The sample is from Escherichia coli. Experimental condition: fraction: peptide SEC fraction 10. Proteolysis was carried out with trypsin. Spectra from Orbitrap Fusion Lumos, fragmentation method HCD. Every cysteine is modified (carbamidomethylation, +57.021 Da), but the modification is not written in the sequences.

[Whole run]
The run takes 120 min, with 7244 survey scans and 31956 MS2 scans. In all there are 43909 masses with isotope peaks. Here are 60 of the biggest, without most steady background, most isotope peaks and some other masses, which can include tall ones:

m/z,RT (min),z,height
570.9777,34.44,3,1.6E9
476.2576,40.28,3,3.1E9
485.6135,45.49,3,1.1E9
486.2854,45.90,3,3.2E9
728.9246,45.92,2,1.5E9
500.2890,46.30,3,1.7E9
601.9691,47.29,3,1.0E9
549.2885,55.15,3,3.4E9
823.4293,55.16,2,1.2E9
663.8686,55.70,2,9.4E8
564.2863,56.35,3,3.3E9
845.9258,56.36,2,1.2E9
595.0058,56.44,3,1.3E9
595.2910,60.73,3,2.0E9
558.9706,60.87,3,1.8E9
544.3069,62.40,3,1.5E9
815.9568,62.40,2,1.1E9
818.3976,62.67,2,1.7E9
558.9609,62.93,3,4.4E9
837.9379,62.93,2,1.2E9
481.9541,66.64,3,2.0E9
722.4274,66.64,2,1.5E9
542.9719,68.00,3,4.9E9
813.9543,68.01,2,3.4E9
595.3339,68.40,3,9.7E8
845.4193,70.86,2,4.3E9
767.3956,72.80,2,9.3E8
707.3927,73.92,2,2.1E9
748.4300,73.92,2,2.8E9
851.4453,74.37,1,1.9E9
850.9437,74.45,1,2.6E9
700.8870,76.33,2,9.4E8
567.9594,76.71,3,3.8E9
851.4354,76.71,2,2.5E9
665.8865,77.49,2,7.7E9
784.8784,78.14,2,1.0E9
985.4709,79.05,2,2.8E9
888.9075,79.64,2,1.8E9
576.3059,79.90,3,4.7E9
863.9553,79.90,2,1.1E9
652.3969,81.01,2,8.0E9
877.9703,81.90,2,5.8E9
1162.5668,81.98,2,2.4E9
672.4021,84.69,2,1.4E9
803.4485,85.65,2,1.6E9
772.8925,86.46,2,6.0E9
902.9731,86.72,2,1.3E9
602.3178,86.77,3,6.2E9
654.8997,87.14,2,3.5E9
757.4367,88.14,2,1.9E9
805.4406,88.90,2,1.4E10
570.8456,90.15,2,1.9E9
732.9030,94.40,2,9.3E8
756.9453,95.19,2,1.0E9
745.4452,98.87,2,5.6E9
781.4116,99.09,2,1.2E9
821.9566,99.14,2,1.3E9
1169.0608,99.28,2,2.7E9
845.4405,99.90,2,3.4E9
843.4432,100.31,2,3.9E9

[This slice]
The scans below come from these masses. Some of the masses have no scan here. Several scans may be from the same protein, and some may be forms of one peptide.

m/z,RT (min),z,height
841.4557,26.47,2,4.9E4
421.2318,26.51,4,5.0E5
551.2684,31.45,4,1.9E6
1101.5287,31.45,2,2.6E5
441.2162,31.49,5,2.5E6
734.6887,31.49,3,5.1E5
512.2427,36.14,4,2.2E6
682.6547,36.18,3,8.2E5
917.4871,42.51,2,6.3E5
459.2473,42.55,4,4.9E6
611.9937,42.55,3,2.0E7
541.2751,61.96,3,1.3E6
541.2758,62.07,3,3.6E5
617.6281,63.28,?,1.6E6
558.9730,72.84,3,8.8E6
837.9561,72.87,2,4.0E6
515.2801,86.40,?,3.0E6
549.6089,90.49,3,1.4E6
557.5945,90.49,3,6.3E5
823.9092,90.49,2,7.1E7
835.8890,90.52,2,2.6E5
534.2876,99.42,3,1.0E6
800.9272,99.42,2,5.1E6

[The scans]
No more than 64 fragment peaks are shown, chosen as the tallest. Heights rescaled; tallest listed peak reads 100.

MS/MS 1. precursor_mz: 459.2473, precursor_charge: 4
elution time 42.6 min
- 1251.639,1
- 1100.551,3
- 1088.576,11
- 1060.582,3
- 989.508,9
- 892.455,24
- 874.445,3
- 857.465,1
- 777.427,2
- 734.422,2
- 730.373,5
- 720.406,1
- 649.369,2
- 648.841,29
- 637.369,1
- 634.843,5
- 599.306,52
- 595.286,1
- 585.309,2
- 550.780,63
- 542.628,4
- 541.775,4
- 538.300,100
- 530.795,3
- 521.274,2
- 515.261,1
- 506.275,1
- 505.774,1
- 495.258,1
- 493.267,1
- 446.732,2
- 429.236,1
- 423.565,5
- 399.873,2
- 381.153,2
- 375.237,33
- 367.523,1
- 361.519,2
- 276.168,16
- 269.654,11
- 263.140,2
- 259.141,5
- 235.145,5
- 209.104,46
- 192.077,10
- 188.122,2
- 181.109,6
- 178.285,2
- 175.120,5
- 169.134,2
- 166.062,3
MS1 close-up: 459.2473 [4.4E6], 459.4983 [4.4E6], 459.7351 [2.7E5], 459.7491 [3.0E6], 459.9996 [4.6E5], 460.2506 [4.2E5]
Peak assignments: 175.120: y1, 181.109: a2, 188.122: y3²⁺, 209.104: b2, 235.145: VY-CO internal, 259.141: y2-NH3, 263.140: VY internal, 269.654: y4²⁺, 276.168: y2, 367.523: b10³⁺, 375.237: y3, 381.153: HQD internal, 399.873: b11³⁺, 429.236: b8²⁺, 493.267: b9²⁺, 506.275: b5, 521.274: y4-NH3, 538.300: y4, 541.775: b10-H2O²⁺, 542.628: y14³⁺, 550.780: b10²⁺, 599.306: b11²⁺, 637.369: y5, 648.841: b12²⁺, 649.369: PSLTLH internal, 720.406: b7, 730.373: b13²⁺, 734.422: y6, 857.465: b8, 1100.551: b10
Peptide: AHPSLTLHQDPVYVTR
How sure: 99%
Lower-ranked matches: n/a
From: PEP-dependent dihydroxyacetone kinase, dihydroxyacetone-binding subunit DhaK (dhaK, P76015)

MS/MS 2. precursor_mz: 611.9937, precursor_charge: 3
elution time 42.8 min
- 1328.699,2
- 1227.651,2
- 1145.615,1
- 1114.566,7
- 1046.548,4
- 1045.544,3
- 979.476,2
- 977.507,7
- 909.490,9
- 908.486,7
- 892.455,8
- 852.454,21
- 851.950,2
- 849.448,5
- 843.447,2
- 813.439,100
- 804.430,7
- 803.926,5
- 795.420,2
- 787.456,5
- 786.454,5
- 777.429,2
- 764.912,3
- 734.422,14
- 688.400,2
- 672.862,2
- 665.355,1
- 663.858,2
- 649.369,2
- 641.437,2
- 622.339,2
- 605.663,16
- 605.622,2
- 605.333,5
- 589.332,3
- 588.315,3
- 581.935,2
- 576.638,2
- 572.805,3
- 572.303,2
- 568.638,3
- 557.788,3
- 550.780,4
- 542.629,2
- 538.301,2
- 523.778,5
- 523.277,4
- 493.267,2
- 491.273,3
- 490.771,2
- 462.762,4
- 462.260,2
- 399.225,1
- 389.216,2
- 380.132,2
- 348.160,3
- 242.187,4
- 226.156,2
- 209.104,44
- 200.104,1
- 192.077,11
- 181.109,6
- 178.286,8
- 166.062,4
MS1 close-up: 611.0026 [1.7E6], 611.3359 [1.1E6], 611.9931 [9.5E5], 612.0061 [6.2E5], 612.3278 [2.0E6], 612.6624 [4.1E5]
The same neutral mass as scan 1, in a different charge state and at about the same time. Shared peaks include that scan's b2, b9²⁺, b10²⁺, y4, y6 and y14³⁺.
Peak assignments: 181.109: a2, 209.104: b2, 399.225: PSLT internal, 493.267: b9²⁺, 538.301: y4, 542.629: y14³⁺, 550.780: b10²⁺, 557.788: y9²⁺, 588.315: y15³⁺, 649.369: PSLTLH internal, 734.422: y6, 764.912: y13²⁺, 804.430: y14-H2O²⁺, 813.439: y14²⁺, 849.448: y7, 977.507: y8, 1114.566: y9, 1227.651: y10, 1328.699: y11
Peptide: AHPSLTLHQDPVYVTR
How sure: 99%
Lower-ranked matches: n/a
From: PEP-dependent dihydroxyacetone kinase, dihydroxyacetone-binding subunit DhaK (dhaK, P76015)
Another precursor seems to contribute: KPSNLFVHGYVTVNGAK, 3+, precursor 611.00. Ions: 226.156: b2, 389.216: y4, 589.332: y6, 688.400: y7, 786.454: b7, 908.486: y9, 1045.544: y10

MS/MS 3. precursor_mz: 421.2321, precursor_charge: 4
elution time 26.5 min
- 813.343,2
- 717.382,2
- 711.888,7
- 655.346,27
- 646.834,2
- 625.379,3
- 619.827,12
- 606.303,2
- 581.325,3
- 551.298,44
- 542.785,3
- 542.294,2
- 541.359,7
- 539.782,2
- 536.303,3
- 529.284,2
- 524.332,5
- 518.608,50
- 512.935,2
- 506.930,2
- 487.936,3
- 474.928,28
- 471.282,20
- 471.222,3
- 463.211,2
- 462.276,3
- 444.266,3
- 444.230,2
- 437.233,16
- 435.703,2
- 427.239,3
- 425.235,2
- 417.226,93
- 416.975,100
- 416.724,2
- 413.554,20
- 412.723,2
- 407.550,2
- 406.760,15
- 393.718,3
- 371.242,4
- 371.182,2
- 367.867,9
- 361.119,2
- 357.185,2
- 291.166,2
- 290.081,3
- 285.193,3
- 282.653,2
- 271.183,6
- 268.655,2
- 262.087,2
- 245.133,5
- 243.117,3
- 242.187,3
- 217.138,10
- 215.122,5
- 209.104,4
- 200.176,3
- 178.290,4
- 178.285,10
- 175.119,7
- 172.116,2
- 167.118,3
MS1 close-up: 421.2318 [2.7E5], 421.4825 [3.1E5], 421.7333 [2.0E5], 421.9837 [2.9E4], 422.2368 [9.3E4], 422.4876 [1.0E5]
Peak assignments: 175.119: y1, 209.104: AH internal, 217.138: ML-CO internal, 243.117: b2-NH3, 245.133: ML internal, 262.087: CE-CO internal, 271.183: y4²⁺, 282.653: b5-NH3²⁺, 290.081: CE internal, 291.166: b5²⁺, 361.119: CEA internal, 367.867: y9³⁺, 371.182: b6²⁺, 371.242: y6²⁺, 406.760: y7²⁺, 413.554: y10³⁺, 416.975: precursor-NH3⁴⁺, 417.226: precursor-NH3⁴⁺ M+1, 427.239: b4-NH3, 435.703: b7²⁺, 437.233: y11³⁺, 444.266: b4, 462.276: y8-H2O²⁺, 471.222: b8²⁺, 471.282: y8²⁺, 474.928: y12³⁺, 518.608: y13³⁺, 524.332: y4-NH3, 541.359: y4, 542.294: y9-H2O²⁺, 542.785: y9-NH3²⁺, 551.298: y9²⁺, 581.325: b5, 619.827: y10²⁺, 625.379: y5-NH3, 646.834: y11-NH3²⁺, 655.346: y11²⁺, 711.888: y12²⁺
Peptide: KMLAHCEAVTPIRR
How sure: 99%
Lower-ranked matches: n/a
From: Enoyl-[acyl-carrier-protein] reductase [NADH] FabI (fabI, P0AEK5)

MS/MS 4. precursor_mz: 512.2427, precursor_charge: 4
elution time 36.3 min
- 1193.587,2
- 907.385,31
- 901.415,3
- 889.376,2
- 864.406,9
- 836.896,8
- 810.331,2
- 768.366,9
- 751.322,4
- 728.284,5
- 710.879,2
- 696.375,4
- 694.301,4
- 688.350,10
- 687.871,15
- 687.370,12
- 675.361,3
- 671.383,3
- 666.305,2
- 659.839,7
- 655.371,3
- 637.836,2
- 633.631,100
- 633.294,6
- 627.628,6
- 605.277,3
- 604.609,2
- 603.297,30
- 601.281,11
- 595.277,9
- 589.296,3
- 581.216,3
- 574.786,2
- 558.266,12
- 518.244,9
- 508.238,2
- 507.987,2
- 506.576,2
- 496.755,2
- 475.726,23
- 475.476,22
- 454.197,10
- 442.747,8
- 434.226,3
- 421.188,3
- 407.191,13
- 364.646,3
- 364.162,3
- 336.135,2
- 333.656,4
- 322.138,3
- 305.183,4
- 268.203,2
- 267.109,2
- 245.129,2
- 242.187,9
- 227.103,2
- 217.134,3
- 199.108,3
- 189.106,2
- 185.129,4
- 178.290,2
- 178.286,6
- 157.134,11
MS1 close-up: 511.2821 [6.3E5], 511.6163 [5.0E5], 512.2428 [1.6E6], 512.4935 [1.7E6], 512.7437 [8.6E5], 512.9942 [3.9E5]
Peak assignments: 199.108: PE-CO internal, 217.134: a2, 227.103: PE internal, 242.187: IK internal, 245.129: b2, 267.109: EH internal, 305.183: y3, 336.135: b5²⁺, 364.162: PEH internal, 364.646: b6²⁺, 421.188: b7²⁺, 434.226: y4, 454.197: y8²⁺, 475.476: y17⁴⁺, 475.726: y17⁴⁺ M+1, 507.987: precursor-NH3⁴⁺, 508.238: precursor-NH3⁴⁺ M+1, 518.244: y9²⁺, 558.266: y15³⁺, 574.786: y10²⁺, 581.216: PEHCG internal, 601.281: y16³⁺, 603.297: y11²⁺, 633.631: y17³⁺, 659.839: y12²⁺, 688.350: y13²⁺, 694.301: PEHCGI internal, 728.284: b6, 768.366: y14²⁺, 810.331: y7, 836.896: y15²⁺, 889.376: y8-H2O, 901.415: y16²⁺, 907.385: y8
Peptide: FPEHCGIGIKPCSEEGTK
How sure: 99%
Lower-ranked matches: n/a
From: Isocitrate dehydrogenase [NADP] (icd, P08200)

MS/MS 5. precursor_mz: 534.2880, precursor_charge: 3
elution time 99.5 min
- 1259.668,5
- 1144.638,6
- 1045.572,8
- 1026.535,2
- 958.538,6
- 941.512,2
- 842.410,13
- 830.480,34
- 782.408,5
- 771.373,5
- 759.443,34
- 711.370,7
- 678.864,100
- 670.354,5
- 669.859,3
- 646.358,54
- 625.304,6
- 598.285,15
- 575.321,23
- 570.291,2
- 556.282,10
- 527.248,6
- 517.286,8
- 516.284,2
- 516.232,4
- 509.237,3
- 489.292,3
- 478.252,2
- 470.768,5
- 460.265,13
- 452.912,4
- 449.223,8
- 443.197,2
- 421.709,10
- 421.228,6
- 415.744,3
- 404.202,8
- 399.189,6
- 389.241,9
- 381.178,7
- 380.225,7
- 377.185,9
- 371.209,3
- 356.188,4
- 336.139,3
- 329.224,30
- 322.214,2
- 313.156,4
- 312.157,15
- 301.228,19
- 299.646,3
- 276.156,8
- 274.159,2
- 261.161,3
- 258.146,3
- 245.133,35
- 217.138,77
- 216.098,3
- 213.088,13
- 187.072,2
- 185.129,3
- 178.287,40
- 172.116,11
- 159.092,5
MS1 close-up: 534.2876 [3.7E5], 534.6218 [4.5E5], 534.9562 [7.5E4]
Peak assignments: 159.092: imm. W, 185.129: AL internal, 213.088: PD internal, 216.098: SQ internal, 217.138: a2, 245.133: b2, 258.146: y2-H2O, 276.156: y2, 312.157: PDV internal, 371.209: LAW internal, 380.225: y6²⁺, 389.241: y3, 399.189: PDVS internal, 415.744: y7²⁺, 452.912: y12³⁺, 470.768: y8-H2O²⁺, 527.248: PDVSQ internal, 556.282: b5, 575.321: y4, 598.285: PDVSQA internal, 625.304: b6-H2O, 646.358: y5, 669.859: y12-H2O²⁺, 670.354: y12-NH3²⁺, 678.864: y12²⁺, 759.443: y6, 771.373: b7, 830.480: y7, 842.410: b8, 941.512: y8-NH3, 958.538: y8, 1026.535: b10, 1045.572: y9, 1144.638: y10, 1259.668: y11
Peptide: MIPDVSQALAWLEK
How sure: 99%
Lower-ranked matches: n/a
From: Glutamate--cysteine ligase (gshA, Q8X900)

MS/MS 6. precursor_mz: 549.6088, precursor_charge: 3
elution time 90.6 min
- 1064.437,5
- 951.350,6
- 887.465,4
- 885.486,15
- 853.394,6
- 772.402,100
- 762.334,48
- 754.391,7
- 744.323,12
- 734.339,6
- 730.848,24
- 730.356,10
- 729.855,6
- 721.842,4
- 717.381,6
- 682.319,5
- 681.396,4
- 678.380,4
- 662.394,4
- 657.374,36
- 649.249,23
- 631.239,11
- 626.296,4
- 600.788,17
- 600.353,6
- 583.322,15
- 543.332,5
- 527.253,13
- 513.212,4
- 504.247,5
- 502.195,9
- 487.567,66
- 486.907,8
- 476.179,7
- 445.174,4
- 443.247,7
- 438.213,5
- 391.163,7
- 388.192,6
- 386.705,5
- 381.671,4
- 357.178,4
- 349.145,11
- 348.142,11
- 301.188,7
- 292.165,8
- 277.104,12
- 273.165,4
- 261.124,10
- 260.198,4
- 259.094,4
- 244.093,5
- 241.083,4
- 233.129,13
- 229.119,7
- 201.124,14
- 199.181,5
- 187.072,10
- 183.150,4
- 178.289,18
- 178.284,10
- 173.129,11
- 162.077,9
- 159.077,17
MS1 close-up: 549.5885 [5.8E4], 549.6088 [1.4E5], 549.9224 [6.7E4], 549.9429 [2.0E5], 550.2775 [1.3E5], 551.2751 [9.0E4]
Peak assignments: 159.077: GE-CO internal, 187.072: GE internal, 201.124: ID-CO internal, 229.119: ID internal, 241.083: b2-H2O, 244.093: GGE internal, 259.094: b2, 260.198: y2, 292.165: y5-NH3²⁺, 357.178: GGEL internal, 386.705: y7²⁺, 391.163: EFGG internal, 443.247: y8²⁺, 445.174: b4-H2O, 502.195: b5-H2O, 543.332: y4, 583.322: y5-NH3, 600.353: y5, 631.239: b6-H2O, 649.249: b6, 657.374: y6, 734.339: a7, 744.323: b7-H2O, 754.391: y7-H2O, 762.334: b7, 772.402: y7, 885.486: y8
Peptide: EEFGGELIDGGPWLK
How sure: 99%
Lower-ranked matches: n/a
From: Isocitrate dehydrogenase [NADP] (icd, P08200)

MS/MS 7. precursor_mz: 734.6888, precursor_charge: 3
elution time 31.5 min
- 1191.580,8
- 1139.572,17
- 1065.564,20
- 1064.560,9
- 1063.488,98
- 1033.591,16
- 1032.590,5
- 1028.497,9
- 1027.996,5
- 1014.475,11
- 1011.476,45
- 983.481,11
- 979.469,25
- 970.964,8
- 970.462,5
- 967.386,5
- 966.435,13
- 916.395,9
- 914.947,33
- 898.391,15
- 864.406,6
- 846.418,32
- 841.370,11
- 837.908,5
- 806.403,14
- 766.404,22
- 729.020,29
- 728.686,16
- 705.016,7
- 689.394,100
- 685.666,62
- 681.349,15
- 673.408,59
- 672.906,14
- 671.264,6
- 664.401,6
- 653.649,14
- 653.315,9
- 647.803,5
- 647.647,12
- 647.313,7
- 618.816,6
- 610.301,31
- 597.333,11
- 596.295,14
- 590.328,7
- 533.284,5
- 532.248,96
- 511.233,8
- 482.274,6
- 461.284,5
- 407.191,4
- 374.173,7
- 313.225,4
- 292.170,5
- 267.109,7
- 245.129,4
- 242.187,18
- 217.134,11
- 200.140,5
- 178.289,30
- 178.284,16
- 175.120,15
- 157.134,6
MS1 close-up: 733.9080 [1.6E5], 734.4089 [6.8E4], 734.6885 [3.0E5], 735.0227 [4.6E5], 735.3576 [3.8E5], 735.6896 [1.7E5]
Relative to scan 4, this peptide measures about 156.10 Da heavier. Shared peaks include scan 4's b2. Moved by the same mass, divided by the ion's charge: scan 4's y3 to 461.284 (y4 here), y4 to 590.328 (y5 here), y7 to 966.435 (y8 here), y8 to 1063.488 (y9 here), y8²⁺ to 532.248 (y9²⁺ here).
Peak assignments: 175.120: y1, 217.134: a2, 242.187: IK internal, 245.129: b2, 267.109: EH internal, 374.173: b3, 461.284: y4, 511.233: b4, 532.248: y9²⁺, 590.328: y5, 596.295: y10²⁺, 610.301: b11-NH3²⁺, 618.816: b11²⁺, 653.315: y17³⁺, 653.649: y17³⁺ M+1, 671.264: b5, 681.349: y12²⁺, 685.666: y18³⁺, 728.686: precursor-H2O³⁺, 729.020: precursor-NH3³⁺, 766.404: y14²⁺, 806.403: y7, 837.908: y15-NH3²⁺, 841.370: b7, 846.418: y15²⁺, 898.391: b8, 914.947: y16²⁺, 966.435: y8, 970.462: y17-H2O²⁺, 970.964: y17-NH3²⁺, 979.469: y17²⁺, 983.481: a9, 1011.476: b9, 1014.475: b18²⁺, 1027.996: y18²⁺, 1028.497: y18²⁺ M+1, 1063.488: y9, 1139.572: b10, 1191.580: y10
Peptide: FPEHCGIGIKPCSEEGTKR
How sure: 99%
Lower-ranked matches: n/a
From: Isocitrate dehydrogenase [NADP] (icd, P08200)

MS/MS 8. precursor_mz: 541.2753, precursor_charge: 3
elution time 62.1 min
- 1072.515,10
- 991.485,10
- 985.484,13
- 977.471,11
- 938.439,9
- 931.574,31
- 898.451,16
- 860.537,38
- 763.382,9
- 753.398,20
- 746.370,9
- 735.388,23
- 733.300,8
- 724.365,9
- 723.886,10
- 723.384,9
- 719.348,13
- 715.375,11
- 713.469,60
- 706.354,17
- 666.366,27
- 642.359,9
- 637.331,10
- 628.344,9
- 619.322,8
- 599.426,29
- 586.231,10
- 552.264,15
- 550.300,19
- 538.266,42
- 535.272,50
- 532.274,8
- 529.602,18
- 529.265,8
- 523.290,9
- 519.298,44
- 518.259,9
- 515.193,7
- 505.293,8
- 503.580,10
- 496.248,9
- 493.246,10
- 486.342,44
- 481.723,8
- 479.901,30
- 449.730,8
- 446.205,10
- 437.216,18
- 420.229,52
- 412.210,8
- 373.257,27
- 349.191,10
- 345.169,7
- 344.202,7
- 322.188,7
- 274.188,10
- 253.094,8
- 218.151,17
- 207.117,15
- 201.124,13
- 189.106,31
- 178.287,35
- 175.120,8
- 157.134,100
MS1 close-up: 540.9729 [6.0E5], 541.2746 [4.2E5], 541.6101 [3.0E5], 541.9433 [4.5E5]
Peak assignments: 157.134: a2, 201.124: y2-NH3, 218.151: y2, 253.094: HD internal, 322.188: b3, 349.191: y3, 420.229: y4, 437.216: b4, 449.730: y8²⁺, 479.901: y13³⁺, 493.246: y9²⁺, 503.580: y14³⁺, 519.298: y5, 535.272: precursor-H2O³⁺, 550.300: b5, 552.264: b10²⁺, 619.322: b6-H2O, 637.331: b6, 666.366: y6, 706.354: b7-H2O, 719.348: y13²⁺, 724.365: b7, 735.388: y7, 898.451: y8, 938.439: b9-H2O, 985.484: y9, 1072.515: y10
Peptide: IAHDISSYS(-18.01)FVAMAK
How sure: 70%
Lower-ranked matches: n/a
From: Enoyl-[acyl-carrier-protein] reductase [NADH] FabI (fabI, P0AEK5), if the peptide is right

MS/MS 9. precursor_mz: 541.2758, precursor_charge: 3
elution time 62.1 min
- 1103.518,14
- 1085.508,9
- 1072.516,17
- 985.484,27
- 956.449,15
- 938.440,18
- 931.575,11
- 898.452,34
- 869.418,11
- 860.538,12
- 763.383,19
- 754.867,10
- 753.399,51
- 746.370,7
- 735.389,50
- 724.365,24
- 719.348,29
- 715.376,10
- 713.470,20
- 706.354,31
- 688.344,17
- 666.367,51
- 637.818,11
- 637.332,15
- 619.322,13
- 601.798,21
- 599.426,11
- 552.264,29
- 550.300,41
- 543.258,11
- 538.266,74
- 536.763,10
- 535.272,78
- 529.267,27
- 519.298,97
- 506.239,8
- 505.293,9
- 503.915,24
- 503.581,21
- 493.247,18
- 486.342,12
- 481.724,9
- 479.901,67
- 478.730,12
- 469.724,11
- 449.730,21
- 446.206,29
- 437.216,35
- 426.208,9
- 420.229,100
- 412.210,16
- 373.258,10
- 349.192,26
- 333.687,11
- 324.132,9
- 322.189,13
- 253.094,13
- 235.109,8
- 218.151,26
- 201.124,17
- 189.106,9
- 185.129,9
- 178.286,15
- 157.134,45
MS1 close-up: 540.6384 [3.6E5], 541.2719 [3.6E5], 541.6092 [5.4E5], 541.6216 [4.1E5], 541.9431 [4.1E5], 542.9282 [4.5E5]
Peak assignments: 157.134: a2, 185.129: b2, 201.124: y2-NH3, 218.151: y2, 253.094: HD internal, 322.189: b3, 324.132: AHD internal, 333.687: y6²⁺, 349.192: y3, 420.229: y4, 437.216: b4, 449.730: y8²⁺, 469.724: b9-H2O²⁺, 478.730: b9²⁺, 479.901: y13³⁺, 493.247: y9²⁺, 503.581: y14³⁺, 503.915: y14³⁺ M+1, 519.298: y5, 535.272: precursor-H2O³⁺, 536.763: y10²⁺, 543.258: b10-H2O²⁺, 550.300: b5, 552.264: b10²⁺, 601.798: b11²⁺, 619.322: b6-H2O, 637.332: b6, 666.367: y6, 706.354: b7-H2O, 719.348: y13²⁺, 724.365: b7, 735.389: y7, 754.867: y14²⁺, 869.418: b8-H2O, 898.452: y8, 938.440: b9-H2O, 956.449: b9, 985.484: y9, 1072.516: y10, 1085.508: b10-H2O, 1103.518: b10
Peptide: IAHDISSYS(-18.01)FVAMAK
How sure: 65%
Lower-ranked matches: IAHDISS(-18.01)YSFVAMAK (15%)
Localization is not certain.
From: Enoyl-[acyl-carrier-protein] reductase [NADH] FabI (fabI, P0AEK5), if the peptide is right

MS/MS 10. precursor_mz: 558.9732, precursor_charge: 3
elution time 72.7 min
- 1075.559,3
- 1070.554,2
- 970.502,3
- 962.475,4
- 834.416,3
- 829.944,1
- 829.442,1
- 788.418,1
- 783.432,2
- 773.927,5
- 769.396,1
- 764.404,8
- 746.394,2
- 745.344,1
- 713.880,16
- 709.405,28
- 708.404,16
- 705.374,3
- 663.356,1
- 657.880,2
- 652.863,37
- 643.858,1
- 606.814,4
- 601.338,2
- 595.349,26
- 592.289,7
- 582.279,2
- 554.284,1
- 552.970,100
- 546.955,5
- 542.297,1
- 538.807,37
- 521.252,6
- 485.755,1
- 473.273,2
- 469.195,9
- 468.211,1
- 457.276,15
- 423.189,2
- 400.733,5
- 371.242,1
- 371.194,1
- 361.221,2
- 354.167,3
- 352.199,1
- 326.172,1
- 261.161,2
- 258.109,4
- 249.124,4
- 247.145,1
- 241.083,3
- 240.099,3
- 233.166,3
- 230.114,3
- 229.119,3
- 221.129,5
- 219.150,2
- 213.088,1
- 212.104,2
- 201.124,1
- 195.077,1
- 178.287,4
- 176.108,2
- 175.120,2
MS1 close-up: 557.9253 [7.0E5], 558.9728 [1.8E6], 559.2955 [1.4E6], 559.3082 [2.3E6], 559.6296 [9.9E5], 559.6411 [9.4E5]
Peak assignments: 175.120: y1, 201.124: LD-CO internal, 229.119: LD internal, 230.114: a2, 240.099: b2-H2O, 241.083: b2-NH3, 258.109: b2, 354.167: b3-NH3, 371.194: b3, 371.242: y3, 400.733: y6²⁺, 457.276: y7²⁺, 468.211: b4-H2O, 469.195: b4-NH3, 473.273: y11³⁺, 538.807: y8²⁺, 552.970: precursor-H2O³⁺, 582.279: b5-NH3, 595.349: y9²⁺, 643.858: y10-H2O²⁺, 652.863: y10²⁺, 709.405: y11²⁺, 745.344: b6-NH3, 773.927: y12²⁺, 783.432: y6-NH3
Peptide: QELDLYICLRPVR
How sure: 99%
Lower-ranked matches: n/a
From: Isocitrate dehydrogenase [NADP] (icd, P08200)
Another precursor seems to contribute: FTTIHIQELACVSR, 3+, precursor 558.96. Ions: 249.124: b2, 361.221: y3, 521.252: y4, 592.289: y5, 705.374: y6, 834.416: y7, 962.475: y8, 970.502: b8, 1075.559: y9

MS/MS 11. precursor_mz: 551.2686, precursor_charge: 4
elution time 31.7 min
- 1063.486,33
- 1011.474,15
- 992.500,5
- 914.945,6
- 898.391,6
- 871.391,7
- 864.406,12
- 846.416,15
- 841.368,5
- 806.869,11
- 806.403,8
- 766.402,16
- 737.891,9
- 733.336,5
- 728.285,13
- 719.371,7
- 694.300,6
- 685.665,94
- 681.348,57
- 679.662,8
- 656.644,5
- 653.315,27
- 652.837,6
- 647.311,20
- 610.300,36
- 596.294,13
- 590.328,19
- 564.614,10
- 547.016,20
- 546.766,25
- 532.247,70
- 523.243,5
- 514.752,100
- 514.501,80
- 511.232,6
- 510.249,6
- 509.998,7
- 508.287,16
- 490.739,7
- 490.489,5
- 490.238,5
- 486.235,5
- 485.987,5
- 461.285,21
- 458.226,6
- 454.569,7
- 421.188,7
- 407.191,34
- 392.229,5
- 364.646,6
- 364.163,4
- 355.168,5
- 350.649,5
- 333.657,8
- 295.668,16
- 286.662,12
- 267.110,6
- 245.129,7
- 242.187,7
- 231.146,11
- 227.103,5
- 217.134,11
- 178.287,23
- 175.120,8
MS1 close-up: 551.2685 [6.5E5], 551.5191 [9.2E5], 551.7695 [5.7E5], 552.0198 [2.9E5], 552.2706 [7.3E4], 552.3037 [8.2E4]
The same neutral mass as scan 7, at another charge and at about the same time. Shared peaks include scan 7's y9²⁺, y10²⁺, y12²⁺, y14²⁺, y15²⁺, y16²⁺, y17³⁺ and y18³⁺.
Peak assignments: 175.120: y1, 217.134: a2, 227.103: PE internal, 231.146: y4²⁺, 242.187: IK internal, 245.129: b2, 267.110: EH internal, 286.662: y5-H2O²⁺, 295.668: y5²⁺, 355.168: y9³⁺, 364.163: PEH internal, 364.646: b6²⁺, 421.188: b7²⁺, 454.569: y12³⁺, 461.285: y4, 490.238: y17⁴⁺, 490.489: y17⁴⁺ M+1, 490.739: y17⁴⁺ M+2, 511.232: b4, 514.501: y18⁴⁺, 514.752: y18⁴⁺ M+1, 523.243: y9-H2O²⁺, 532.247: y9²⁺, 546.766: precursor-H2O⁴⁺, 547.016: precursor-NH3⁴⁺, 564.614: y15³⁺, 590.328: y5, 596.294: y10²⁺, 610.300: y16³⁺, 652.837: y11²⁺, 653.315: y17³⁺, 681.348: y12²⁺, 685.665: y18³⁺, 694.300: PEHCGI internal, 719.371: y6, 728.285: b6, 733.336: b13-H2O²⁺, 737.891: y13²⁺, 766.402: y14²⁺, 806.403: y7, 806.869: b14²⁺, 841.368: b7, 846.416: y15²⁺, 871.391: b15²⁺, 898.391: b8, 914.945: y16²⁺, 1011.474: b9, 1063.486: y9
Peptide: FPEHCGIGIKPCSEEGTKR
How sure: 99%
Lower-ranked matches: n/a
From: Isocitrate dehydrogenase [NADP] (icd, P08200)

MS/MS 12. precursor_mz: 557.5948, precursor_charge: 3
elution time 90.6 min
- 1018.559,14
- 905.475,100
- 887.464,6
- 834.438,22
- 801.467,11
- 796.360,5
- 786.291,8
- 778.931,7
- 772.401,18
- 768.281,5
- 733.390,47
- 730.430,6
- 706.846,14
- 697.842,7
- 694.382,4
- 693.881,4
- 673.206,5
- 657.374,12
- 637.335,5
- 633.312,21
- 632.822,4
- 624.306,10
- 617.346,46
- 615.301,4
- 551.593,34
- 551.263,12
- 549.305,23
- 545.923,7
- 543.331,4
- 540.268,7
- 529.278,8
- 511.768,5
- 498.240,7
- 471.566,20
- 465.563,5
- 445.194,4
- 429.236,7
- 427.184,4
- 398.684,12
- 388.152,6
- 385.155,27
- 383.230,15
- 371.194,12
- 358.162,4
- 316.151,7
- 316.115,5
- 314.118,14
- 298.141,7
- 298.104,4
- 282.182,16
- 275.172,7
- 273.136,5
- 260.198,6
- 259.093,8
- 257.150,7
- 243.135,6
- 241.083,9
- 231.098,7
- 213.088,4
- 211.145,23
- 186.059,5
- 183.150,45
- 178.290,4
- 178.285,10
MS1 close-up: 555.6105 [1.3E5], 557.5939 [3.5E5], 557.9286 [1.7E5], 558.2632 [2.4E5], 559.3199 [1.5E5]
Against scan 6, the neutral mass is about 23.96 Da heavier. Shared peaks include that scan's b2, y2, y4 and y6. Shifted by that mass, divided by the ion's charge: scan 6's y7 to 796.360, y7²⁺ to 398.684.
Peak assignments: 231.098: a2, 241.083: b2-H2O, 259.093: b2, 260.198: y2, 388.152: b3-H2O, 398.684: y7²⁺, 471.566: y13³⁺, 511.768: y9²⁺, 543.331: y4, 551.593: precursor-H2O³⁺, 624.306: y12-H2O²⁺, 633.312: y12²⁺, 657.374: y6, 697.842: y13-H2O²⁺, 706.846: y13²⁺, 796.360: y7
Peptide: EEFGGELIDGGPWLK and an aluminium ion in place of three protons (+23.958 Da), position not fixed by the fragments
How sure: 90%
Lower-ranked matches: n/a
From: Isocitrate dehydrogenase [NADP] (icd, P08200)

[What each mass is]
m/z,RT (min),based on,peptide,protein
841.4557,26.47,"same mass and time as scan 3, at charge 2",KMLAHCEAVTPIRR,fabI
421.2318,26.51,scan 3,KMLAHCEAVTPIRR,fabI
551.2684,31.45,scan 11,FPEHCGIGIKPCSEEGTKR,icd
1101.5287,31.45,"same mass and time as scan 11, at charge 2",FPEHCGIGIKPCSEEGTKR,icd
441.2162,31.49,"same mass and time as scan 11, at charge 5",FPEHCGIGIKPCSEEGTKR,icd
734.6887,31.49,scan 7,FPEHCGIGIKPCSEEGTKR,icd
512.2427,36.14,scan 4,FPEHCGIGIKPCSEEGTK,icd
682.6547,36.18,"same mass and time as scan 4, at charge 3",FPEHCGIGIKPCSEEGTK,icd
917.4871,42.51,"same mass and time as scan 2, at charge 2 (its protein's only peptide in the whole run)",AHPSLTLHQDPVYVTR,dhaK (rests on one peptide)
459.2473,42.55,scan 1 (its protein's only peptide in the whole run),AHPSLTLHQDPVYVTR,dhaK (rests on one peptide)
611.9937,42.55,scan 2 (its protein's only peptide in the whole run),AHPSLTLHQDPVYVTR,dhaK (rests on one peptide)
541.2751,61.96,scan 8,IAHDISSYS(-18.01)FVAMAK (uncertain),"fabI, if the peptide is right"
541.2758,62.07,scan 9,IAHDISSYS(-18.01)FVAMAK (uncertain),"fabI, if the peptide is right"
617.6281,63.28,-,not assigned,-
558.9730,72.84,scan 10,QELDLYICLRPVR,icd
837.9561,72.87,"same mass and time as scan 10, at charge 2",QELDLYICLRPVR,icd
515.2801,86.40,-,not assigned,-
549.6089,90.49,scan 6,EEFGGELIDGGPWLK,icd
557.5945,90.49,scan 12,"EEFGGELIDGGPWLK and an aluminium ion in place of three protons (+23.958 Da), position not fixed by the fragments",icd
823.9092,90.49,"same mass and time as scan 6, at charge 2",EEFGGELIDGGPWLK,icd
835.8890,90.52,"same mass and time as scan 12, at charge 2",EEFGGELIDGGPWLK with an aluminium ion in place of three protons (+23.958 Da); the site is not settled,icd
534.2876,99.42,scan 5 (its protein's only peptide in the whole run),MIPDVSQALAWLEK,gshA (rests on one peptide)
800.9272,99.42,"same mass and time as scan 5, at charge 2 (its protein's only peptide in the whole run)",MIPDVSQALAWLEK,gshA (rests on one peptide)

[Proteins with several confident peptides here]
- Scans 4, 6, 7, 10, 11 and 12: 4 peptides of Isocitrate dehydrogenase [NADP] (icd, P08200). These scans cover residues 120-132, 190-208 and 251-265 of its 416 residues.